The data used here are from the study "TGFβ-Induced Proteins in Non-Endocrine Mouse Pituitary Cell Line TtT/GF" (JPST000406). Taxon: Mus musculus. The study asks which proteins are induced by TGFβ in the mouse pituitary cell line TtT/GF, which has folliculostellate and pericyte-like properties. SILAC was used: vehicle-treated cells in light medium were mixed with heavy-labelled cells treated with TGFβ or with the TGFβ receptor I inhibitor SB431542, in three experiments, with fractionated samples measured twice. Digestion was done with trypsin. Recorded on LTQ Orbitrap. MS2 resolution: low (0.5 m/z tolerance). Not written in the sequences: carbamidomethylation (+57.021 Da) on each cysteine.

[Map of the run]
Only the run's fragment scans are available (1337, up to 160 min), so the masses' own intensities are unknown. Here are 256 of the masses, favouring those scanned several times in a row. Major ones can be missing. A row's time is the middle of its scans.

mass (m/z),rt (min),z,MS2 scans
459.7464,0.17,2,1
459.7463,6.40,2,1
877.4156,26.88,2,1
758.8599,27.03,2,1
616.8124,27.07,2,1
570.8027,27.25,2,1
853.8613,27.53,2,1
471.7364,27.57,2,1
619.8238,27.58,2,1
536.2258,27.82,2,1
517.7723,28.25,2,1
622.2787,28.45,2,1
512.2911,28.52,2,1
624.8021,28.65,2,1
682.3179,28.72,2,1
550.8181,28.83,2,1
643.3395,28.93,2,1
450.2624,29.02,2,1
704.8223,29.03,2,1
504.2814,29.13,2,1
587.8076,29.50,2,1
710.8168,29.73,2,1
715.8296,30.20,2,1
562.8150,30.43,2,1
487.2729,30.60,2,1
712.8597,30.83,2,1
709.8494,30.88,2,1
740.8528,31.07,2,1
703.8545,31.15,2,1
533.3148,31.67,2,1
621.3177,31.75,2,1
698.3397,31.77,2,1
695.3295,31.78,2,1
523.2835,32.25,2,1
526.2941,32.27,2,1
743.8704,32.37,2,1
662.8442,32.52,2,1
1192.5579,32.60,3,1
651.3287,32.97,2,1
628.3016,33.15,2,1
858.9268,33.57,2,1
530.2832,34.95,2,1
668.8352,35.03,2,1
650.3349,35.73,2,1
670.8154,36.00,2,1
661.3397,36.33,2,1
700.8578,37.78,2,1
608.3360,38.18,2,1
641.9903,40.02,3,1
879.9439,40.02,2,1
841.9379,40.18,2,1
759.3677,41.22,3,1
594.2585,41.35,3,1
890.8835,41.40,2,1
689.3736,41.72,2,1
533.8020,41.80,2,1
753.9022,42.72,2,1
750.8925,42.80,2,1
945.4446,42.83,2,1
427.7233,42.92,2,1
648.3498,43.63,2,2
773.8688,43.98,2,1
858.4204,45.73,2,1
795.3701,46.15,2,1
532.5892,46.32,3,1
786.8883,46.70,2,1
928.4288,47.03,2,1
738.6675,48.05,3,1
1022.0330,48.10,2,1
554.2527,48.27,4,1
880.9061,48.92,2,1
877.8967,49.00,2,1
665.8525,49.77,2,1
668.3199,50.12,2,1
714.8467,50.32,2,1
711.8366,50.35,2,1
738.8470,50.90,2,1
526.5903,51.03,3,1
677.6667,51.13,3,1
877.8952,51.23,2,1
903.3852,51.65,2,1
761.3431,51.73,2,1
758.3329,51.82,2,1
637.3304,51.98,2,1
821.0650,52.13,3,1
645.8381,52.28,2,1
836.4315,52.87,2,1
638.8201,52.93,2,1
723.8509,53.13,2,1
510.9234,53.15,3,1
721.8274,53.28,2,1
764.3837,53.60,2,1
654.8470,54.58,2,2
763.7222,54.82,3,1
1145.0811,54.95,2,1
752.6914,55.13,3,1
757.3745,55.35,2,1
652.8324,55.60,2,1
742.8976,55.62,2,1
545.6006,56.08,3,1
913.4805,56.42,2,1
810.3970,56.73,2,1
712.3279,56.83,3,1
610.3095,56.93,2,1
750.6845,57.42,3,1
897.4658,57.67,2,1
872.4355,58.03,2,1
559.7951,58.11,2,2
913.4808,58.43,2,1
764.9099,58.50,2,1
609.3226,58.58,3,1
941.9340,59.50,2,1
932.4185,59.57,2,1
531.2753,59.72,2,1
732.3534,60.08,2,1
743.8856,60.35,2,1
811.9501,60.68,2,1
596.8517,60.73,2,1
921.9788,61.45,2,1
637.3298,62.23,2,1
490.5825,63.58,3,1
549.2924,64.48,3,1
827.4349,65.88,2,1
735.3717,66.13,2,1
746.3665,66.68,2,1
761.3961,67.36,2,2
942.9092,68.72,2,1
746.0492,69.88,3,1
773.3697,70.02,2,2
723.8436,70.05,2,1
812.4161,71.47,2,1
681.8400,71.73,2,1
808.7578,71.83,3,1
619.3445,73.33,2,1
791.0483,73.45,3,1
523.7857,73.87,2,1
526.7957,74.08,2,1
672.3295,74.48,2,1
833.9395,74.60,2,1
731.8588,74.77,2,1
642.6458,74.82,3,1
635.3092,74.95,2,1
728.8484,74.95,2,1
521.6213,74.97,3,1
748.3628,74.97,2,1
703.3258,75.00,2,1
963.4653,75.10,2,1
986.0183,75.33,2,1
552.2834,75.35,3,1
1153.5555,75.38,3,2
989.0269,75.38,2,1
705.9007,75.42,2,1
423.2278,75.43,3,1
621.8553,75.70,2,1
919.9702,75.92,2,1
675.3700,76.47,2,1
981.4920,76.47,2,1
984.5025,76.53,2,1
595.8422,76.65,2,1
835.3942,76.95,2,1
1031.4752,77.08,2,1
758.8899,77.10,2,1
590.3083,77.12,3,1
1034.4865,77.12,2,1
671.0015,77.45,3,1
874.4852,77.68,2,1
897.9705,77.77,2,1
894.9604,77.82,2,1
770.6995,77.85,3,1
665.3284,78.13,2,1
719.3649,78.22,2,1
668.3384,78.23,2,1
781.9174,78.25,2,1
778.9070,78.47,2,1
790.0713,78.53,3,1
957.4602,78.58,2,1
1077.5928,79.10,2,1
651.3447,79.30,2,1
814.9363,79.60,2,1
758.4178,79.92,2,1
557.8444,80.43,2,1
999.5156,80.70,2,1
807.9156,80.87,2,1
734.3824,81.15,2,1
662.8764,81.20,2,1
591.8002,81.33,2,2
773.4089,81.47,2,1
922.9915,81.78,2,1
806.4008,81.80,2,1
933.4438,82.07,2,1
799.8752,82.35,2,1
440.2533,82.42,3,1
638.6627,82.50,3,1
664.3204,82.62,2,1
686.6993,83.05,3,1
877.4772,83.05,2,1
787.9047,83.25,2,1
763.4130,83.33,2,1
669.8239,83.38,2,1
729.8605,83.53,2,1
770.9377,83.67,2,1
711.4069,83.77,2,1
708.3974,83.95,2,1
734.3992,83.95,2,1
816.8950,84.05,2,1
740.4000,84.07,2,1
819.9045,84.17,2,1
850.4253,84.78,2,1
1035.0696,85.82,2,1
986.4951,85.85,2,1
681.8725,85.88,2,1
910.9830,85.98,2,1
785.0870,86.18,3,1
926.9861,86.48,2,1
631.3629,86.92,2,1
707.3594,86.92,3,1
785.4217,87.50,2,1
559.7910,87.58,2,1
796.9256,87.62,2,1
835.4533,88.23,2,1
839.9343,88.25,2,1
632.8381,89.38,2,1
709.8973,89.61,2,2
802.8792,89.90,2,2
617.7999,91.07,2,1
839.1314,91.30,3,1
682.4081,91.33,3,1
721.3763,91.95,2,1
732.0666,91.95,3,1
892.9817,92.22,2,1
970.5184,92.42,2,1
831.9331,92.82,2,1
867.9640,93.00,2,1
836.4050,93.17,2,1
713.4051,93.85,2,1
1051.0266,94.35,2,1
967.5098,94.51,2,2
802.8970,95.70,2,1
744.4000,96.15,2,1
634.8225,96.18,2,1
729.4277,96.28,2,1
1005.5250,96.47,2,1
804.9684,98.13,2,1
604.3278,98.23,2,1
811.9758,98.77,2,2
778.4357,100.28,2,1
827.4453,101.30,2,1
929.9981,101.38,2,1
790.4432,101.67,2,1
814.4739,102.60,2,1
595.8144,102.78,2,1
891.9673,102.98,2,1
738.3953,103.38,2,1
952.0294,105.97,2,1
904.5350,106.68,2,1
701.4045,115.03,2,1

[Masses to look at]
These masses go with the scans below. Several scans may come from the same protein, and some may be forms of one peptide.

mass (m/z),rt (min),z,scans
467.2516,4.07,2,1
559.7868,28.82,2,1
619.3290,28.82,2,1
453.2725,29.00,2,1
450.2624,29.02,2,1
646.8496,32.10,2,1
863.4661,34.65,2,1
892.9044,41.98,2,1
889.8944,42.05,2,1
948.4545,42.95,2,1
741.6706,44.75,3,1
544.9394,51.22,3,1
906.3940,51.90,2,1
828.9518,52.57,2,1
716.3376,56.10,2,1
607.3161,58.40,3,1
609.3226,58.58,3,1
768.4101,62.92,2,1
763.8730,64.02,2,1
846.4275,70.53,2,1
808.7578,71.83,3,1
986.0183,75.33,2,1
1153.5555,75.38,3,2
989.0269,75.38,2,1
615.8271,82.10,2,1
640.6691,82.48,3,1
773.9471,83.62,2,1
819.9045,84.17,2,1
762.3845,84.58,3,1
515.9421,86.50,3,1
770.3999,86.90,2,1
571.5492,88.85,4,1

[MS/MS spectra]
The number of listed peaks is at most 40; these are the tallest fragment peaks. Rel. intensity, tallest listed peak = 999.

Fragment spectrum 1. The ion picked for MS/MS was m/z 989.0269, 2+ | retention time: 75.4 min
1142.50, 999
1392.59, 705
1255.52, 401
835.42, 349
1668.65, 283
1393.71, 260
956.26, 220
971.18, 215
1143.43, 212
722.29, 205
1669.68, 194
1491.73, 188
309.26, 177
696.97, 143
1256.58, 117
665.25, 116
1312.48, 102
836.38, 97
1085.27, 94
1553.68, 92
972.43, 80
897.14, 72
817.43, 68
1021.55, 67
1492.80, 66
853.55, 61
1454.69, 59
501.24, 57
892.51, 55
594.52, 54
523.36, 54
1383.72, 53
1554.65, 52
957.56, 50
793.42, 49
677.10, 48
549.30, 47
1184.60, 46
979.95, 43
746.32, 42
Labelled peaks:
| m/z | ion |
|---|---|
| 309.26 | y3 |
| 523.36 | y5 |
| 665.25 | y7 |
| 696.97 | y13²⁺ |
| 722.29 | b7 |
| 746.32 | y14²⁺ |
| 793.42 | y8 |
| 817.43 | b8-H2O |
| 835.42 | b8 |
| 836.38 | b8 isotope |
| 853.55 | y16²⁺ |
| 892.51 | b9 |
| 897.14 | y17²⁺ |
| 956.26 | y9 |
| 979.95 | precursor-H2O²⁺ |
| 1021.55 | b10 |
| 1085.27 | y10 |
| 1142.50 | y11 |
| 1143.43 | y11 isotope |
| 1184.60 | b11 |
| 1255.52 | y12 |
| 1256.58 | y12 isotope |
| 1312.48 | b12 |
| 1383.72 | b13 |
| 1392.59 | y13 |
| 1393.71 | y13 isotope |
| 1454.69 | b14 |
| 1491.73 | y14 |
| 1492.80 | y14 isotope |
| 1553.68 | b15 |
| 1554.65 | b15 isotope |
| 1668.65 | b16 |
| 1669.68 | b16 isotope |
Matches: {"LASTLVHLGEYQAAVDGAR[+6.0201]": "99%"}

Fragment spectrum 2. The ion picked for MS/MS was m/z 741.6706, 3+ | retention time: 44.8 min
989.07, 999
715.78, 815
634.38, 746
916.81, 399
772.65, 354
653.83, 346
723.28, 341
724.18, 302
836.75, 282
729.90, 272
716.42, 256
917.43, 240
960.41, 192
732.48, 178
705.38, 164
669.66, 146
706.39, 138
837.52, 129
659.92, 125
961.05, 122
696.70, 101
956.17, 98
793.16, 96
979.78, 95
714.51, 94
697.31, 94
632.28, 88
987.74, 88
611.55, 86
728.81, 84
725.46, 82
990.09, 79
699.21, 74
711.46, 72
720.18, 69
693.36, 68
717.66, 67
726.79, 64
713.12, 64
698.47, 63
Labelled peaks:
| m/z | ion |
|---|---|
| 634.38 | y11²⁺ |
| 659.92 | y17³⁺ |
| 715.78 | y12²⁺ |
| 772.65 | y13²⁺ |
| 793.16 | b7 |
| 916.81 | y15²⁺ |
| 956.17 | b8 |
| 960.41 | y16²⁺ |
| 989.07 | y17²⁺ |
Matches: {"DMGSCEIYPQTIQHNPNGR[+6.0201]": "90%"}

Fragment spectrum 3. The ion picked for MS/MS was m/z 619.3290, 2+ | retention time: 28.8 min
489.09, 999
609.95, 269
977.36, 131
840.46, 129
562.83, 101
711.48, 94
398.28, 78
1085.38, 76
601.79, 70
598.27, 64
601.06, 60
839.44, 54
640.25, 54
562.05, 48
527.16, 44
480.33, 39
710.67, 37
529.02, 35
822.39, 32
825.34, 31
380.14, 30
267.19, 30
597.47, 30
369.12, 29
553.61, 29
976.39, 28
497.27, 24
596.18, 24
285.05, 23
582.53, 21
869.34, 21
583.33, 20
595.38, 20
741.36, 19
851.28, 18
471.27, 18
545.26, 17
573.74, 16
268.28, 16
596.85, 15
Labelled peaks:
| m/z | ion |
|---|---|
| 369.12 | y3 |
| 380.14 | b3-H2O |
| 398.28 | b3 |
| 489.09 | y8²⁺ |
| 497.27 | y4 |
| 527.16 | b4 |
| 562.83 | y9²⁺ |
| 598.27 | y5 |
| 609.95 | precursor-H2O²⁺ |
| 640.25 | b5 |
| 711.48 | y6 |
| 741.36 | b6 |
| 822.39 | y7-H2O |
| 840.46 | y7 |
| 851.28 | b7-H2O |
| 869.34 | b7 |
| 977.36 | y8 |
| 1085.38 | b9 |
Matches: {"IFHELTQTDK[+6.0201]": "99%"}

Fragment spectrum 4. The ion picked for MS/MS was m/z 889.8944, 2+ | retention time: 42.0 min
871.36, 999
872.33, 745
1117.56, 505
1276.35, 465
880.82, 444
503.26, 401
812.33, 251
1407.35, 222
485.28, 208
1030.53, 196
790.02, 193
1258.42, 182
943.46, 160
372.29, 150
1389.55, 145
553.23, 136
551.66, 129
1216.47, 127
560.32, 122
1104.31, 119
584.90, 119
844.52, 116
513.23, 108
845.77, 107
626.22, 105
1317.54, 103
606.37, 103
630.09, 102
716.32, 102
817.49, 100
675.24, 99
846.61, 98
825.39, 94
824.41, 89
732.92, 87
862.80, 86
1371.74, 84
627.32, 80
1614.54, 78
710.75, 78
Labelled peaks:
| m/z | ion |
|---|---|
| 372.29 | y3 |
| 485.28 | y4-H2O |
| 503.26 | y4 |
| 675.24 | y6 |
| 732.92 | y13²⁺ |
| 790.02 | y14²⁺ |
| 812.33 | y7 |
| 825.39 | y15²⁺ |
| 880.82 | precursor-H2O²⁺ |
| 943.46 | y8 |
| 1030.53 | y9 |
| 1104.31 | b10 |
| 1117.56 | y10 |
| 1216.47 | y11 |
| 1258.42 | b12-H2O |
| 1276.35 | b12 |
| 1317.54 | y12 |
| 1389.55 | b13-H2O |
| 1407.35 | b13 |
| 1614.54 | b15-H2O |
Matches: {"EANFTVSSMHGDMPQK": "99%"}

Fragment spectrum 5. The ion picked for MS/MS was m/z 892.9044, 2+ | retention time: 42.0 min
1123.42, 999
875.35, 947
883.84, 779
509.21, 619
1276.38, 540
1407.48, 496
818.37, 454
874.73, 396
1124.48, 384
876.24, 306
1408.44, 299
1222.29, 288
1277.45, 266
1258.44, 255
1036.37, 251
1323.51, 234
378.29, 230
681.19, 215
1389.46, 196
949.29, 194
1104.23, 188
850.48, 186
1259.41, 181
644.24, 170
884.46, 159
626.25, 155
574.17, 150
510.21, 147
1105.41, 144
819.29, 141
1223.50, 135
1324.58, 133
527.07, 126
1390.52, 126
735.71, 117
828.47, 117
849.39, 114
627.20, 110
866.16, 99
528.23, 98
Compared with scan 4, the neutral mass is about 6.02 Da heavier. The peaks in common include scan 4's b10, b12 and b13. Shifted by that mass: scan 4's y3 to 378.29, y4 to 509.21, y6 to 681.19, y7 to 818.37, y9 to 1036.37.
Labelled peaks:
| m/z | ion |
|---|---|
| 378.29 | y3 |
| 509.21 | y4 |
| 510.21 | y4 isotope |
| 644.24 | b6-H2O |
| 681.19 | y6 |
| 735.71 | y13²⁺ |
| 818.37 | y7 |
| 828.47 | y15²⁺ |
| 883.84 | precursor-H2O²⁺ |
| 949.29 | y8 or b9-H2O |
| 1036.37 | y9 |
| 1104.23 | b10 |
| 1105.41 | b10 isotope |
| 1123.42 | y10 |
| 1124.48 | y10 isotope |
| 1222.29 | y11 |
| 1258.44 | b12-H2O |
| 1276.38 | b12 |
| 1277.45 | b12 isotope |
| 1323.51 | y12 |
| 1324.58 | y12 isotope |
| 1389.46 | b13-H2O |
| 1407.48 | b13 |
| 1408.44 | b13 isotope |
Matches: {"EANFTVSSMHGDMPQK[+6.0201]": "99%"}

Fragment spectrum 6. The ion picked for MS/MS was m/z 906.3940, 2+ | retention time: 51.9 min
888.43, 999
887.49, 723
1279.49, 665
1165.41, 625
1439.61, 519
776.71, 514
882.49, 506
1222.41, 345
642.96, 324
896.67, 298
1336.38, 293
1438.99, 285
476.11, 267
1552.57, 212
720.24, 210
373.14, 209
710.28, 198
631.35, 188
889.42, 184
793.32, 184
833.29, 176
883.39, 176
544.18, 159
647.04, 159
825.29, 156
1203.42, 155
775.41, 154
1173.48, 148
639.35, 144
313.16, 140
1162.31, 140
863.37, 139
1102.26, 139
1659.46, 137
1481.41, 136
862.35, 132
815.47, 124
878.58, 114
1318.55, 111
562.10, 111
Labelled peaks: no ion series assigned
Matches: no peptide assigned

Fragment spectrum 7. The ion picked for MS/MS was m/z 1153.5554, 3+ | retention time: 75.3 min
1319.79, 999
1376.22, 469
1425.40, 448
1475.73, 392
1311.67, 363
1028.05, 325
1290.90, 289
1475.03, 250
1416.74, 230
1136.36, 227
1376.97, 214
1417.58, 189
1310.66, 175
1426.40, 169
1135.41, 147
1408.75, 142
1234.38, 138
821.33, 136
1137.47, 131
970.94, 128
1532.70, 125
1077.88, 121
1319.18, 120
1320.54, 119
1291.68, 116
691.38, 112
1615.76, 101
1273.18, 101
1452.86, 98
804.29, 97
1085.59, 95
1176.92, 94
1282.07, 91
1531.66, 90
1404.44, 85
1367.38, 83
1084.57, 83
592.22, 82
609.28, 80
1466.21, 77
Labelled peaks:
| m/z | ion |
|---|---|
| 592.22 | b6-NH3 |
| 691.38 | b7-NH3 |
| 821.33 | b8 |
| 970.94 | y17²⁺ |
| 1028.05 | y18²⁺ |
| 1077.88 | y30³⁺ |
| 1084.57 | y19²⁺ |
| 1176.92 | y21²⁺ |
| 1234.38 | y22²⁺ |
| 1282.07 | y23-H2O²⁺ |
| 1290.90 | y23²⁺ |
| 1310.66 | y24-H2O²⁺ |
| 1319.79 | y24²⁺ |
| 1367.38 | y25-H2O²⁺ |
| 1376.22 | y25²⁺ |
| 1416.74 | b27²⁺ or y26-H2O²⁺ |
| 1425.40 | y26²⁺ |
| 1466.21 | y27-H2O²⁺ |
| 1475.03 | y27²⁺ |
| 1531.66 | y28²⁺ |
| 1615.76 | y30²⁺ |
Matches: {"NNPAIVVIGNNGQINYDHQNDGATQALASCQR[+6.0201]": "90%"}

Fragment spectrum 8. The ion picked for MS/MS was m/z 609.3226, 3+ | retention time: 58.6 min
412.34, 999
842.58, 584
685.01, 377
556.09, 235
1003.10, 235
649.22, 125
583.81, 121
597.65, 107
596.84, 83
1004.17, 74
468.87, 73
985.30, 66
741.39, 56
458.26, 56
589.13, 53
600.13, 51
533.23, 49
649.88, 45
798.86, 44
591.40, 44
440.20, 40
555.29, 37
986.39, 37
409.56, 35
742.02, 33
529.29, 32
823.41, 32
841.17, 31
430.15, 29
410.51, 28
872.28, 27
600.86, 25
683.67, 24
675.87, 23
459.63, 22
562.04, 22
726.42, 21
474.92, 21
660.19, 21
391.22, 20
Labelled peaks:
| m/z | ion |
|---|---|
| 391.22 | y3 |
| 412.34 | y7²⁺ |
| 440.20 | b5-H2O |
| 458.26 | b5 |
| 468.87 | y8²⁺ |
| 529.29 | b6 |
| 556.09 | y15-H2O³⁺ |
| 583.81 | y10²⁺ |
| 649.22 | y11²⁺ |
| 660.19 | b7 |
| 685.01 | y12²⁺ |
| 726.42 | y6 |
| 741.39 | y13²⁺ |
| 842.58 | y15²⁺ |
Matches: {"AASDIAMTELPPTHPIR[+6.0201]": "99%"}

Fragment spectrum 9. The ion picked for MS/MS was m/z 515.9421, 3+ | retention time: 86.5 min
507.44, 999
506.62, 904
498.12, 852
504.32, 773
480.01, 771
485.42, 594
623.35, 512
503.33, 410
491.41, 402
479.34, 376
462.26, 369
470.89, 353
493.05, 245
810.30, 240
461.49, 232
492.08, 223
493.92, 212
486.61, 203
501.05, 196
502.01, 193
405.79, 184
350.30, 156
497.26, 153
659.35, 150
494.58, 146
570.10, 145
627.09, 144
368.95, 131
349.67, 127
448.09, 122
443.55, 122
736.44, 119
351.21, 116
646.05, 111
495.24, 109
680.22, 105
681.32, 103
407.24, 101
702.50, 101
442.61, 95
Labelled peaks:
| m/z | ion |
|---|---|
| 368.95 | y6²⁺ |
| 405.79 | b7²⁺ |
| 407.24 | y3 |
| 462.26 | b8²⁺ |
| 497.26 | b4 |
| 570.10 | b10²⁺ |
| 623.35 | y5 |
| 627.09 | b11²⁺ |
| 736.44 | y6 |
| 810.30 | b7 |
Matches: {"CQHAAEIITDLLR[+6.0201]": "55%"}

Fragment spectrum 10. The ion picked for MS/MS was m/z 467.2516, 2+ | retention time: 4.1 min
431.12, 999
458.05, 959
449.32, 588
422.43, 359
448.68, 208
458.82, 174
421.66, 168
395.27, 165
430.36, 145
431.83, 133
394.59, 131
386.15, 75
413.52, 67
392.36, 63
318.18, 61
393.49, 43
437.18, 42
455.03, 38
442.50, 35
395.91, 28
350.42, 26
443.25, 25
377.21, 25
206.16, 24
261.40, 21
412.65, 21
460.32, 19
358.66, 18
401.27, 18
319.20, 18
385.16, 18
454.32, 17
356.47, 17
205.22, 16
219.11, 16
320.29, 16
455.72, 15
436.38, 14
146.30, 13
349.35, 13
Labelled peaks:
| m/z | ion |
|---|---|
| 437.18 | b3-NH3 |
| 458.05 | precursor-H2O²⁺ |
Matches: {"R[+6.0201]ER[+6.0201]CTLS": "40%"}

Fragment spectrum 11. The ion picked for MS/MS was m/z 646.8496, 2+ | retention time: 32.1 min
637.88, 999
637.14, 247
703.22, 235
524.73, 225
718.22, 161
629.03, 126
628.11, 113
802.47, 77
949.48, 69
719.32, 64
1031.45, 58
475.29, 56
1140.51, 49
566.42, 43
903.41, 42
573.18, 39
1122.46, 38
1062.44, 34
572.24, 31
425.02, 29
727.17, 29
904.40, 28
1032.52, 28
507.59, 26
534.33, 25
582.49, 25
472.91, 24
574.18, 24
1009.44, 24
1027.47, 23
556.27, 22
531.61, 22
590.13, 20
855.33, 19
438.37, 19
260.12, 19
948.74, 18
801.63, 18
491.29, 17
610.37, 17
Labelled peaks:
| m/z | ion |
|---|---|
| 438.37 | y4 |
| 475.29 | y8²⁺ |
| 524.73 | y9²⁺ |
| 566.42 | y5 |
| 572.24 | b5-H2O |
| 582.49 | y10²⁺ |
| 590.13 | b5 |
| 637.88 | precursor-H2O²⁺ |
| 703.22 | y6 |
| 727.17 | b6 |
| 802.47 | y7 |
| 855.33 | b7 |
| 949.48 | y8 |
| 1009.44 | b9-H2O |
| 1027.47 | b9 |
| 1031.45 | y9-NH3 |
| 1032.52 | y9-NH3 isotope |
| 1122.46 | b10-H2O |
| 1140.51 | b10 |
Matches: {"EDVFVHQTAIK[+6.0201]": "99%"}

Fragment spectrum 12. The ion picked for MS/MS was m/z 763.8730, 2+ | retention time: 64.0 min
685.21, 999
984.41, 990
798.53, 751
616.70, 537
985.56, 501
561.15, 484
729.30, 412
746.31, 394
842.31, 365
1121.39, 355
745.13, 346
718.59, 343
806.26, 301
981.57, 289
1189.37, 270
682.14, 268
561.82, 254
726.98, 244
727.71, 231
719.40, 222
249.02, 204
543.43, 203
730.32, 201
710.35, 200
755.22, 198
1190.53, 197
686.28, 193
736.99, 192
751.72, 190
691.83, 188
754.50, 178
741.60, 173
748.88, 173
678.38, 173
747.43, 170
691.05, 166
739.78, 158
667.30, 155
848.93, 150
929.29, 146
Labelled peaks:
| m/z | ion |
|---|---|
| 249.02 | a2 |
| 561.15 | y9²⁺ |
| 667.30 | y6-H2O |
| 682.14 | y11²⁺ |
| 685.21 | y6 |
| 686.28 | y6 isotope |
| 729.30 | b5 |
| 730.32 | b5 isotope |
| 798.53 | y7 |
| 842.31 | b6 |
| 929.29 | b7 |
| 984.41 | y8 |
| 985.56 | y8 isotope |
| 1121.39 | y9 |
| 1189.37 | b9 |
| 1190.53 | b9 isotope |
Matches: {"YLEHWLSMEGQK[+6.0201]": "99%"}

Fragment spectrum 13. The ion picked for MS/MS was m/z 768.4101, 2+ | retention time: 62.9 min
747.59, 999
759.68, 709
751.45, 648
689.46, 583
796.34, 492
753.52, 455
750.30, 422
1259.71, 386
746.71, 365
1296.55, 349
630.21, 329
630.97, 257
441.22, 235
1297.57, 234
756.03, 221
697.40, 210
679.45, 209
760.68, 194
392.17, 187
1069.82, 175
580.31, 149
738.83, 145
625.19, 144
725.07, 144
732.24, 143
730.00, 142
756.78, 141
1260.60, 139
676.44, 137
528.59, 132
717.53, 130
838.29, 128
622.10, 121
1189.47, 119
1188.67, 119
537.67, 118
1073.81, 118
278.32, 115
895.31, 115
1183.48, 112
Labelled peaks:
| m/z | ion |
|---|---|
| 537.67 | y9²⁺ |
| 580.31 | y5 |
| 630.21 | y11²⁺ |
| 717.53 | y6 |
| 759.68 | precursor-H2O²⁺ |
| 1073.81 | y9 |
| 1183.48 | b10 |
| 1188.67 | y10 |
| 1259.71 | y11 |
| 1260.60 | y11 isotope |
| 1296.55 | b11 |
| 1297.57 | b11 isotope |
Matches: {"YIADQLDHLNISK[+6.0201]": "99%"}

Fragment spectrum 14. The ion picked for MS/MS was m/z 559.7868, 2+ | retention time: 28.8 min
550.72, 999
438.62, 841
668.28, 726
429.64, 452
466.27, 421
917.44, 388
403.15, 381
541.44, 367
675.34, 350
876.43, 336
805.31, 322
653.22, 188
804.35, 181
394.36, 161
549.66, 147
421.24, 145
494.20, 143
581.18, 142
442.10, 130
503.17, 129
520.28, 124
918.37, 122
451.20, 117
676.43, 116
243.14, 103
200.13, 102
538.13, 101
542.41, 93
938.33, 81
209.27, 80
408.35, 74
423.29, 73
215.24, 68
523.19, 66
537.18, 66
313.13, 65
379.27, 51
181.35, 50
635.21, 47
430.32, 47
Labelled peaks:
| m/z | ion |
|---|---|
| 215.24 | a2 |
| 243.14 | b2 |
| 394.36 | y6-H2O²⁺ |
| 403.15 | y6²⁺ |
| 423.29 | a4 |
| 438.62 | y7²⁺ |
| 451.20 | b4 |
| 466.27 | y3 |
| 494.20 | y8-H2O²⁺ |
| 503.17 | y8²⁺ |
| 520.28 | b5-H2O |
| 538.13 | b5 |
| 550.72 | precursor-H2O²⁺ |
| 581.18 | y4 |
| 635.21 | b6-H2O |
| 653.22 | b6 |
| 668.28 | y5 |
| 805.31 | y6 |
| 876.43 | y7 |
| 938.33 | b8 |
Matches: {"LEAHSDWVR[+6.0201]": "99%"}

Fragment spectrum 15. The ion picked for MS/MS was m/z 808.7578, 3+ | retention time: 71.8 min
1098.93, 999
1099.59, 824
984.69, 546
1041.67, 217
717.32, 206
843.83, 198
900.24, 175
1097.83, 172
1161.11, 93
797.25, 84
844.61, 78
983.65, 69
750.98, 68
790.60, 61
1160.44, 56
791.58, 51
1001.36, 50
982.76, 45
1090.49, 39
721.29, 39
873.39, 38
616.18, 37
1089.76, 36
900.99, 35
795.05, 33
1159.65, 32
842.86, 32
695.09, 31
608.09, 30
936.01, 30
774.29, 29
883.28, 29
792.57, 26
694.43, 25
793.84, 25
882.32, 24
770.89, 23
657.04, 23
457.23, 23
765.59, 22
Labelled peaks:
| m/z | ion |
|---|---|
| 457.23 | b4 |
| 694.43 | y12²⁺ |
| 750.98 | y13²⁺ |
| 843.83 | y15²⁺ |
| 900.24 | y16²⁺ |
| 936.01 | y17²⁺ |
| 984.69 | y18²⁺ |
| 1041.67 | y19²⁺ |
| 1098.93 | y20²⁺ |
Matches: {"NIDNPAIADIYTEHAHQVVVAK[+6.0201]": "90%"}

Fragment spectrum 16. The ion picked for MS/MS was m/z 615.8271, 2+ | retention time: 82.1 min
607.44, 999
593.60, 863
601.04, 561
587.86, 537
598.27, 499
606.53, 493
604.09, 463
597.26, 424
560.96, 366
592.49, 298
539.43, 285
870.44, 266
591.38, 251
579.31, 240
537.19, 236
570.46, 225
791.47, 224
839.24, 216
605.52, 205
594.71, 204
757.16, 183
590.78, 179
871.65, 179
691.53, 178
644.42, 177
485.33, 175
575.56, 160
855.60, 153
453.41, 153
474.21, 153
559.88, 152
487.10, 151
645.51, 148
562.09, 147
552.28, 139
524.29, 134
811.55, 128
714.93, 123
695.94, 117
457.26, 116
Labelled peaks:
| m/z | ion |
|---|---|
| 474.21 | b4 |
| 606.53 | precursor-H2O²⁺ |
| 644.42 | y5 |
| 870.44 | y7 |
Matches: {"SCLLLQFTDK[+6.0201]": "45%"}

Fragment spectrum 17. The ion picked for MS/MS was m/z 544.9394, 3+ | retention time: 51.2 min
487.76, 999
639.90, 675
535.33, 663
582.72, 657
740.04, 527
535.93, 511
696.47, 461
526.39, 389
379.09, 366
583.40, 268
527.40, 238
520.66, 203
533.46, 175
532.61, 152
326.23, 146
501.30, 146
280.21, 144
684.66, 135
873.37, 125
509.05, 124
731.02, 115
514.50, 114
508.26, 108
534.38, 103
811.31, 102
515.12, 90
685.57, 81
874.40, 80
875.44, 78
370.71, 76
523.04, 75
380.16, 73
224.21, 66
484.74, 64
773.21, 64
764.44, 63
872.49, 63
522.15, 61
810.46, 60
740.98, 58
Labelled peaks:
| m/z | ion |
|---|---|
| 224.21 | b3-H2O |
| 370.71 | y6²⁺ |
| 484.74 | y8²⁺ |
| 582.72 | y10²⁺ |
| 639.90 | y11²⁺ |
| 696.47 | y12²⁺ |
| 731.02 | y13-H2O²⁺ |
| 740.04 | y13²⁺ |
Matches: {"GPSLNPVLDYDHGSR[+6.0201]": "90%"}

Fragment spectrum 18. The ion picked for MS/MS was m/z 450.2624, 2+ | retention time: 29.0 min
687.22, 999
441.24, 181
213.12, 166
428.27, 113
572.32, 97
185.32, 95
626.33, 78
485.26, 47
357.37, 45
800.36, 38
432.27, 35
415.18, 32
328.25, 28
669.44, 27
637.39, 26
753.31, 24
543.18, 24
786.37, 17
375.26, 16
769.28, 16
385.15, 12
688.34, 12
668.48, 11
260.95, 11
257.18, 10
Labelled peaks:
| m/z | ion |
|---|---|
| 185.32 | a2 |
| 213.12 | b2 |
| 328.25 | b3 |
| 357.37 | y3 |
| 415.18 | b4 |
| 428.27 | y4 |
| 441.24 | precursor-H2O²⁺ |
| 485.26 | y5 |
| 543.18 | b6 |
| 572.32 | y6 |
| 669.44 | y7-H2O |
| 687.22 | y7 |
| 688.34 | y7 isotope |
| 753.31 | b8 |
| 800.36 | y8 |
Matches: {"VLDSGAPIK": "99%"}

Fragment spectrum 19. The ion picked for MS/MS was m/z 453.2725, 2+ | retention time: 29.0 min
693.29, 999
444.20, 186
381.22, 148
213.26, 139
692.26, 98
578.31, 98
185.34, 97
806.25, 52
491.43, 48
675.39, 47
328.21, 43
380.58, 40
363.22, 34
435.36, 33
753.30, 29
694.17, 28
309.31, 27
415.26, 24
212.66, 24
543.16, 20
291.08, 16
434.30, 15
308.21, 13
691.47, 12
Compared with scan 18, this peptide measures about 6.02 Da heavier. Shared peaks include scan 18's b2, b3, b4, b6 and b8. Shifted by that mass: that scan's y3 to 363.22, y4 to 434.30, y5 to 491.43, y6 to 578.31, y7 to 693.29.
Labelled peaks:
| m/z | ion |
|---|---|
| 185.34 | a2 |
| 213.26 | b2 |
| 328.21 | b3 |
| 363.22 | y3 |
| 415.26 | b4 |
| 434.30 | y4 |
| 444.20 | precursor-H2O²⁺ |
| 491.43 | y5 |
| 543.16 | b6 |
| 578.31 | y6 |
| 675.39 | y7-H2O |
| 693.29 | y7 |
| 694.17 | y7 isotope |
| 753.30 | b8 |
| 806.25 | y8 |
Matches: {"VLDSGAPIK[+6.0201]": "99%"}

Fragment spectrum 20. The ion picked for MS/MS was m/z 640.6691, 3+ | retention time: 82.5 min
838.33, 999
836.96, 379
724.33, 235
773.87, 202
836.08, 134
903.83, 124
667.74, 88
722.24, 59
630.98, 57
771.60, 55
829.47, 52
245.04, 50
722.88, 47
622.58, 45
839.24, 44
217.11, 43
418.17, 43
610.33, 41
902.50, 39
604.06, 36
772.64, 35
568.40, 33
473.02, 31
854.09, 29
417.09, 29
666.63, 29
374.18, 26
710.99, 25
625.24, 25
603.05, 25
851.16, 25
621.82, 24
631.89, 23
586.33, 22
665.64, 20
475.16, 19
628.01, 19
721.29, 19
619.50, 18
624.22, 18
Labelled peaks:
| m/z | ion |
|---|---|
| 217.11 | a2 |
| 245.04 | b2 |
| 374.18 | b3 |
| 586.33 | b5 |
| 610.33 | y11²⁺ |
| 667.74 | y12²⁺ |
| 724.33 | y13²⁺ |
| 773.87 | y14²⁺ |
| 838.33 | y15²⁺ |
| 903.83 | y16²⁺ |
Matches: {"IMEVIDAITTTAQSHQR[+6.0201]": "99%"}

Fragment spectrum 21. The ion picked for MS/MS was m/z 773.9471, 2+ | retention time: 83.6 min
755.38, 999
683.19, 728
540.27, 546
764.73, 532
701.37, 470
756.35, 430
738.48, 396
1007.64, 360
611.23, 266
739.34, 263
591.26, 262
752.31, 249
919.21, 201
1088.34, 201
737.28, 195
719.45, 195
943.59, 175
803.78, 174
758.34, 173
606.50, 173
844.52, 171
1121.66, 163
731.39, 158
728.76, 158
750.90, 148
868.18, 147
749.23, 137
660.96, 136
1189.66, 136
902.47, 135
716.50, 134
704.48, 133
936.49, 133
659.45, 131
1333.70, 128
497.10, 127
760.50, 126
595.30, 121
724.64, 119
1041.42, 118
Labelled peaks:
| m/z | ion |
|---|---|
| 540.27 | y5 or b5 |
| 611.23 | y6 |
| 764.73 | precursor-H2O²⁺ |
| 936.49 | b9 |
| 1007.64 | y10 |
| 1121.66 | y11 |
| 1333.70 | y13 |
Matches: {"NVIVNGLILASDGQK[+6.0201]": "99%"}

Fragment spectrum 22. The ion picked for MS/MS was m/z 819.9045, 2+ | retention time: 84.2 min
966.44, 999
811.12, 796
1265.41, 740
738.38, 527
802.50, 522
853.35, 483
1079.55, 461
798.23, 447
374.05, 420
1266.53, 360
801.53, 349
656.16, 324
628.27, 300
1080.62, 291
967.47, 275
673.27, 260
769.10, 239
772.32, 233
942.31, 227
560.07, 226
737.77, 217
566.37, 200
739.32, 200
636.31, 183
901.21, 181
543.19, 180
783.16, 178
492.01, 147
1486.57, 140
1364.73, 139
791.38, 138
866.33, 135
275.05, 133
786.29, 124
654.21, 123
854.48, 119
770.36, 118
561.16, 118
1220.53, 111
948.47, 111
Labelled peaks:
| m/z | ion |
|---|---|
| 275.05 | b2 |
| 374.05 | b3 |
| 543.19 | b4-NH3 |
| 560.07 | b4 |
| 566.37 | y4 |
| 656.16 | b5-NH3 |
| 673.27 | b5 |
| 738.38 | y6 |
| 739.32 | y6 isotope |
| 786.29 | b6 |
| 811.12 | precursor-H2O²⁺ |
| 853.35 | y7 |
| 854.48 | y7 isotope |
| 948.47 | y8-H2O |
| 966.44 | y8 |
| 967.47 | y8 isotope |
| 1079.55 | y9 |
| 1080.62 | y9 isotope |
| 1265.41 | y10 |
| 1266.53 | y10 isotope |
| 1364.73 | y11 |
| 1486.57 | b12 |
Matches: {"CNVWILDGDLYHK[+6.0201]": "99%"}

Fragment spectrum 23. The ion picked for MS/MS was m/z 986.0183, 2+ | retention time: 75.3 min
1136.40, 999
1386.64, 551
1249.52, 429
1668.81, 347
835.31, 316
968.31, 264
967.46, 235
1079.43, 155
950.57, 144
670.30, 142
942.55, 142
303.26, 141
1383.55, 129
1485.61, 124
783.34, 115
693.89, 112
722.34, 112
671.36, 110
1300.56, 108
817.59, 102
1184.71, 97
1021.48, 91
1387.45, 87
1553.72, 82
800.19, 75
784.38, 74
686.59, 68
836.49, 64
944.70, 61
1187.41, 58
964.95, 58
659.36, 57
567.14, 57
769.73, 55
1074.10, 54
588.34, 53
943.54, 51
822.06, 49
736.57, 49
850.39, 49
Relative to scan 1, the neutral mass is about 6.02 Da lighter. Recurring here: scan 1's b7, b8, b10, b11, b13, b15 and b16. Shifted by that mass: that scan's y3 to 303.26, y7 to 659.36, y9 to 950.57, y10 to 1079.43, y11 to 1136.40.
Labelled peaks:
| m/z | ion |
|---|---|
| 303.26 | y3 |
| 567.14 | b6-H2O |
| 588.34 | y6 |
| 659.36 | y7 |
| 693.89 | y13²⁺ |
| 722.34 | b7 |
| 800.19 | y15²⁺ |
| 817.59 | b8-H2O |
| 835.31 | b8 |
| 836.49 | b8 isotope |
| 850.39 | y16²⁺ |
| 950.57 | y9 |
| 1021.48 | b10 |
| 1079.43 | y10 |
| 1136.40 | y11 |
| 1184.71 | b11 |
| 1249.52 | y12 |
| 1383.55 | b13 |
| 1386.64 | y13 |
| 1387.45 | y13 isotope |
| 1485.61 | y14 |
| 1553.72 | b15 |
| 1668.81 | b16 |
Matches: {"LASTLVHLGEYQAAVDGAR": "99%"}

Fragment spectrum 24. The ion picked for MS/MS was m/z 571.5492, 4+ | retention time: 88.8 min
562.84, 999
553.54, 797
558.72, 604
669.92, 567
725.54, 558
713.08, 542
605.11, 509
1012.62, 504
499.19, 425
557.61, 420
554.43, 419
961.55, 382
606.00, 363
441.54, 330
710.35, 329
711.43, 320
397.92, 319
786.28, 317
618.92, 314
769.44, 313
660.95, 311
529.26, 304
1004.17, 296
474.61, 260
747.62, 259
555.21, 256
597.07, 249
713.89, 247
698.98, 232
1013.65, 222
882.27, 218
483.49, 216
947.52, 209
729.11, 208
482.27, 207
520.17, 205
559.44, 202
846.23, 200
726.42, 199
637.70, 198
Labelled peaks:
| m/z | ion |
|---|---|
| 605.11 | b11²⁺ |
| 846.23 | y7 |
| 961.55 | y8 |
| 1012.62 | b18²⁺ |
Matches: {"IITHPNFNGNTLDNDIMLIK": "45%"}

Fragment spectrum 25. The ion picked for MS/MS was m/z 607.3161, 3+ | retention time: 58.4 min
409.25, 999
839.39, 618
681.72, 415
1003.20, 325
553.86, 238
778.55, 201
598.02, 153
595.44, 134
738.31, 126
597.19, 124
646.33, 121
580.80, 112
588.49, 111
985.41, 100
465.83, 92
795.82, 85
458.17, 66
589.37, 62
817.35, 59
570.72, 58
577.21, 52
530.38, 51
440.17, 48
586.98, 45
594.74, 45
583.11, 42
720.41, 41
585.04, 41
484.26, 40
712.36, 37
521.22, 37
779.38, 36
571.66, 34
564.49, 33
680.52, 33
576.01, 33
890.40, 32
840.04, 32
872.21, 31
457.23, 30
Relative to scan 8, the neutral mass is about 6.02 Da lighter. Recurring here: that scan's b5. Shifted by that mass, divided by the ion's charge: scan 8's y6 to 720.41, y7²⁺ to 409.25, y8²⁺ to 465.83, y10²⁺ to 580.80, y11²⁺ to 646.33.
Labelled peaks:
| m/z | ion |
|---|---|
| 409.25 | y7²⁺ |
| 440.17 | b5-H2O |
| 458.17 | b5 |
| 465.83 | y8²⁺ |
| 530.38 | y9²⁺ |
| 580.80 | y10²⁺ |
| 646.33 | y11²⁺ |
| 681.72 | y12²⁺ |
| 720.41 | y6 |
| 738.31 | y13²⁺ |
| 795.82 | y14²⁺ |
| 817.35 | y7 |
| 839.39 | y15²⁺ |
| 890.40 | b9 |
| 985.41 | b10-H2O |
| 1003.20 | b10 |
Matches: {"AASDIAMTELPPTHPIR": "99%"}

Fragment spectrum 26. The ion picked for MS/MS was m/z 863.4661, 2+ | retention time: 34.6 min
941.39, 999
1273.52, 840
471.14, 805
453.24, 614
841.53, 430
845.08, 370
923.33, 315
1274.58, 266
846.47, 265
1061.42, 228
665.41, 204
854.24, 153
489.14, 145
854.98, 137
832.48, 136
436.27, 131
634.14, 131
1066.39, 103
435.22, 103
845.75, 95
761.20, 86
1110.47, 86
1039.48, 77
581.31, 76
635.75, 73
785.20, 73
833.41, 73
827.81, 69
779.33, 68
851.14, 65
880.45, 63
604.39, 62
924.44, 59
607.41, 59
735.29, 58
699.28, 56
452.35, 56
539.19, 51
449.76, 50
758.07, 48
Labelled peaks:
| m/z | ion |
|---|---|
| 435.22 | y4-H2O |
| 436.27 | y4-NH3 |
| 453.24 | y4 |
| 471.14 | y9²⁺ |
| 581.31 | b6-H2O |
| 665.41 | y6 |
| 785.20 | b8 |
| 854.24 | precursor-H2O²⁺ |
| 941.39 | y9 |
| 1039.48 | y10-NH3 |
| 1061.42 | b11 |
| 1110.47 | y11-NH3 |
| 1273.52 | b13 |
| 1274.58 | b13 isotope |
Matches: {"TITVALADGGR[+6.0201]PDNTGR[+6.0201]": "90%"}

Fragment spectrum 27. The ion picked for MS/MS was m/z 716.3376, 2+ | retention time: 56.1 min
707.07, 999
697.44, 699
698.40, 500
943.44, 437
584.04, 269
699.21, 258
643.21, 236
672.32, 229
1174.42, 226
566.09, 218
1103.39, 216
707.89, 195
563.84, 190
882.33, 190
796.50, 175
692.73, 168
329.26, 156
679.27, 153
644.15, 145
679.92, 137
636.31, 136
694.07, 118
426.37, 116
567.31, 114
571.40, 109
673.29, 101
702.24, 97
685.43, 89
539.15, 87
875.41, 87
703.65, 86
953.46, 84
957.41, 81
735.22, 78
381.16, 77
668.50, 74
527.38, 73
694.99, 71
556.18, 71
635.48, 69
Labelled peaks:
| m/z | ion |
|---|---|
| 329.26 | b3 |
| 426.37 | y4 |
| 539.15 | y5 |
| 636.31 | b5 |
| 697.44 | y7 |
| 707.07 | precursor-H2O²⁺ |
| 735.22 | b6 |
| 796.50 | y8 |
| 875.41 | b8-H2O |
| 943.44 | y9 |
| 1103.39 | y10 |
| 1174.42 | y11 |
Matches: {"CPACFVGTITGDK[+6.0201]": "99%"}

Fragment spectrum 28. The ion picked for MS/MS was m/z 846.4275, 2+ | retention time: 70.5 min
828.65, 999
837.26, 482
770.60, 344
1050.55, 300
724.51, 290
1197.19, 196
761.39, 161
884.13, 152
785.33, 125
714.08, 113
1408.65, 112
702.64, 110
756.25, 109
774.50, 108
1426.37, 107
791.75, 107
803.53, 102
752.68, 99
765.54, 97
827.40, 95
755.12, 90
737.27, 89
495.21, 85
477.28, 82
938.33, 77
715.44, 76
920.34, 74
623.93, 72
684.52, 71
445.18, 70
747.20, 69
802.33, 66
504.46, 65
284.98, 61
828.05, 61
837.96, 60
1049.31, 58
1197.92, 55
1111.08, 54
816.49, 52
Labelled peaks:
| m/z | ion |
|---|---|
| 495.21 | b4 or b8²⁺ |
| 623.93 | b5-H2O |
| 724.51 | y12²⁺ |
| 737.27 | b6-H2O |
| 755.12 | b6 |
| 770.60 | b13²⁺ |
| 837.26 | precursor-H2O²⁺ |
| 884.13 | b7-H2O |
| 920.34 | y8-NH3 |
| 1050.55 | y9 |
| 1197.19 | y10 |
| 1426.37 | b12 |
Matches: {"EDLHFLFSNHGEIK[+6.0201]": "85%"}

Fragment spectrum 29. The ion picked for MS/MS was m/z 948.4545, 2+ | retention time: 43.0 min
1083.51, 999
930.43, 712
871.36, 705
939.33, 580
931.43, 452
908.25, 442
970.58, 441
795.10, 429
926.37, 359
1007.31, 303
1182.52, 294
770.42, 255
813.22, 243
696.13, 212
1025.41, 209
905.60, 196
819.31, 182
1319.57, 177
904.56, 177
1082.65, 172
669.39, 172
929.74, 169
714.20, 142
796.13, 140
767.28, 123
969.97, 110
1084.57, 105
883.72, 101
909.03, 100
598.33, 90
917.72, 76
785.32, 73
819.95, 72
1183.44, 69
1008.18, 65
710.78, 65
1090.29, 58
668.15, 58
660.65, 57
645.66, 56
Labelled peaks:
| m/z | ion |
|---|---|
| 598.33 | y5 |
| 660.65 | y12²⁺ |
| 669.39 | y6 |
| 696.13 | b6-H2O |
| 710.78 | y13²⁺ |
| 714.20 | b6 |
| 770.42 | y7 |
| 785.32 | a7 |
| 813.22 | b7 |
| 819.31 | y15²⁺ |
| 871.36 | y8 |
| 908.25 | b8-H2O |
| 926.37 | b8 |
| 939.33 | precursor-H2O²⁺ |
| 970.58 | y9 |
| 1007.31 | b9-H2O |
| 1008.18 | b9-H2O isotope |
| 1025.41 | b9 |
| 1083.51 | y10 |
| 1084.57 | y10 isotope |
| 1182.52 | y11 |
| 1183.44 | y11 isotope |
| 1319.57 | y12 |
Matches: {"EEGCTHVIVTTACGSLR[+6.0201]": "99%"}

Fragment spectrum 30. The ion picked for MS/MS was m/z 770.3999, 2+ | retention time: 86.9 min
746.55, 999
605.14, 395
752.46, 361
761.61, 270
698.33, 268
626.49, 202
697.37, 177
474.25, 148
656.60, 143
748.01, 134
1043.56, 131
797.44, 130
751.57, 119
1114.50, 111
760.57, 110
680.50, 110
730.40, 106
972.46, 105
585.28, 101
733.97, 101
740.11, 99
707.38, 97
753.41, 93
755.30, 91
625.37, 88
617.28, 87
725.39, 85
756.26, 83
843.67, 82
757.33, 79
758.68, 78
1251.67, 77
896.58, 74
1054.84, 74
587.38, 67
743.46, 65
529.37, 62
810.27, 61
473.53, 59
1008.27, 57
Labelled peaks:
| m/z | ion |
|---|---|
| 617.28 | y5 |
| 626.49 | y11²⁺ |
| 697.37 | b6 |
| 730.40 | y6 |
| 761.61 | precursor-H2O²⁺ |
| 810.27 | b7 |
| 843.67 | y7 |
| 972.46 | y8 |
| 1043.56 | y9 |
| 1114.50 | y10 |
| 1251.67 | y11 |
Matches: {"CQHAAEIITDLLR": "99%"}

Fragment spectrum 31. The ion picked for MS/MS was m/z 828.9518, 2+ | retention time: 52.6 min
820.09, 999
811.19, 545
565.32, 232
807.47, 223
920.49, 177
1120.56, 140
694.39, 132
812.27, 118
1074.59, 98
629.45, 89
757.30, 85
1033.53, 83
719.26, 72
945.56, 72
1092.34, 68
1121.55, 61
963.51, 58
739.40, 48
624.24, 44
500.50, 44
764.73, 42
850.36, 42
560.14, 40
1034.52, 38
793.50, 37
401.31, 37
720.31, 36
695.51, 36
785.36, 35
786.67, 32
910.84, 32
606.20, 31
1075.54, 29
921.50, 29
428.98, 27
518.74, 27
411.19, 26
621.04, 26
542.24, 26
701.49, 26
Labelled peaks:
| m/z | ion |
|---|---|
| 565.32 | y5 |
| 606.20 | b6-H2O |
| 624.24 | b6 |
| 629.45 | y11²⁺ |
| 694.39 | y6 |
| 695.51 | y6 isotope |
| 719.26 | b7-H2O |
| 807.47 | y7 |
| 820.09 | precursor-H2O²⁺ |
| 850.36 | b8 |
| 920.49 | y8 |
| 921.50 | y8 isotope |
| 945.56 | b9-H2O |
| 963.51 | b9 |
| 1033.53 | y9 |
| 1034.52 | y9 isotope |
| 1074.59 | b10-H2O |
| 1120.56 | y10 |
| 1121.55 | y10 isotope |
Matches: {"ENGVHSLIIEPVTSR[+6.0201]": "99%"}

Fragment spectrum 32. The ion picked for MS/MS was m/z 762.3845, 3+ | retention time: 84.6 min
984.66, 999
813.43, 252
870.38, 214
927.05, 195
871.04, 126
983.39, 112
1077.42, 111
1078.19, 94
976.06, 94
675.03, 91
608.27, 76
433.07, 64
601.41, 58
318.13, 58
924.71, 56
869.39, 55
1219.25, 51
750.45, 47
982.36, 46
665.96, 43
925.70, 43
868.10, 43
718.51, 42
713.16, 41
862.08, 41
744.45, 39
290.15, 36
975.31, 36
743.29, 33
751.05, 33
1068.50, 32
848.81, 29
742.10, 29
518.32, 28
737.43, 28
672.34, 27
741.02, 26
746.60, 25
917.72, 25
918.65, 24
Labelled peaks:
| m/z | ion |
|---|---|
| 290.15 | a2 |
| 318.13 | b2 |
| 672.34 | y6 |
| 743.29 | b13²⁺ |
| 813.43 | y15²⁺ |
| 870.38 | y16²⁺ |
| 927.05 | y17²⁺ |
| 984.66 | y9 or y18²⁺ |
| 1077.42 | y19²⁺ |
Matches: {"MWDLNSNQAIQIAQHDAPVK[+6.0201]": "90%"}

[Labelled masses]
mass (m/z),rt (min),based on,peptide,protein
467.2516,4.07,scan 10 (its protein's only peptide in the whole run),R[+6.0201]ER[+6.0201]CTLS (only a guess),"Ehbp1l1, if the peptide is right (rests on one peptide)"
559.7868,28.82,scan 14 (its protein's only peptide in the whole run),LEAHSDWVR[+6.0201],Sec13 (rests on one peptide)
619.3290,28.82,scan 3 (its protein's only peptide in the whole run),IFHELTQTDK[+6.0201],Mthfd1 (rests on one peptide)
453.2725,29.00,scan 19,VLDSGAPIK[+6.0201],Atp5f1b
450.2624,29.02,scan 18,VLDSGAPIK,Atp5f1b
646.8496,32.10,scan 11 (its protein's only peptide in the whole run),EDVFVHQTAIK[+6.0201],Ybx1 (or a close relative) (rests on one peptide)
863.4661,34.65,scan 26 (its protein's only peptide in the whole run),TITVALADGGR[+6.0201]PDNTGR[+6.0201],Aars1 (rests on one peptide)
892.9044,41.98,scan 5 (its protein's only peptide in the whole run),EANFTVSSMHGDMPQK[+6.0201],Eif4a3 (rests on one peptide)
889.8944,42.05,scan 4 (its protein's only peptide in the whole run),EANFTVSSMHGDMPQK,Eif4a3 (rests on one peptide)
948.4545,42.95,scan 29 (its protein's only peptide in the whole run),EEGCTHVIVTTACGSLR[+6.0201],Mtap (rests on one peptide)
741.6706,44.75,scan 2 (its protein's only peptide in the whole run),DMGSCEIYPQTIQHNPNGR[+6.0201],Copb2 (rests on one peptide)
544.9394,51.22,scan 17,GPSLNPVLDYDHGSR[+6.0201],Matr3
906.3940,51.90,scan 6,not assigned,-
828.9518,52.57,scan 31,ENGVHSLIIEPVTSR[+6.0201],Palld
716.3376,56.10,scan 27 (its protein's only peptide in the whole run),CPACFVGTITGDK[+6.0201],Pfas (rests on one peptide)
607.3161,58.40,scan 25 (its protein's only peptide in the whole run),AASDIAMTELPPTHPIR,Ywhae (rests on one peptide)
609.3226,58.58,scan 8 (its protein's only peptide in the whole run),AASDIAMTELPPTHPIR[+6.0201],Ywhae (rests on one peptide)
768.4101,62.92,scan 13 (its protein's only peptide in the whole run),YIADQLDHLNISK[+6.0201],Mrpl57 (rests on one peptide)
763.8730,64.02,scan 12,YLEHWLSMEGQK[+6.0201],Pck2
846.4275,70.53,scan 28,EDLHFLFSNHGEIK[+6.0201],Ssb
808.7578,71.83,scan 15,NIDNPAIADIYTEHAHQVVVAK[+6.0201],Wdr1
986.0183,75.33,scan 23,LASTLVHLGEYQAAVDGAR,Cltc
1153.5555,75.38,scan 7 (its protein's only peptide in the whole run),NNPAIVVIGNNGQINYDHQNDGATQALASCQR[+6.0201],Lman1 (rests on one peptide)
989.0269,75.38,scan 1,LASTLVHLGEYQAAVDGAR[+6.0201],Cltc
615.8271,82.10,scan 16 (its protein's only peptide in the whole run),SCLLLQFTDK[+6.0201] (only a guess),"Rab2a (or a close relative), if the peptide is right (rests on one peptide)"
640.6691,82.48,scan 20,IMEVIDAITTTAQSHQR[+6.0201],Pfkl
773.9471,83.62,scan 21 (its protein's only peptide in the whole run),NVIVNGLILASDGQK[+6.0201],Iars1 (rests on one peptide)
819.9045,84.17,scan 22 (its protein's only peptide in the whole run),CNVWILDGDLYHK[+6.0201],Dync1li1 (or a close relative) (rests on one peptide)
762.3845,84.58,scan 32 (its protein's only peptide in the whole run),MWDLNSNQAIQIAQHDAPVK[+6.0201],Rae1 (rests on one peptide)
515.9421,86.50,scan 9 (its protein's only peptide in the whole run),CQHAAEIITDLLR[+6.0201] (uncertain),"Fubp1, if the peptide is right (rests on one peptide)"
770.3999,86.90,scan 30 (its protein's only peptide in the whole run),CQHAAEIITDLLR,Fubp1 (rests on one peptide)
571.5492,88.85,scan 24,IITHPNFNGNTLDNDIMLIK (only a guess),"Trypsin (P00761) of Sus scrofa, a contaminant, if the peptide is right"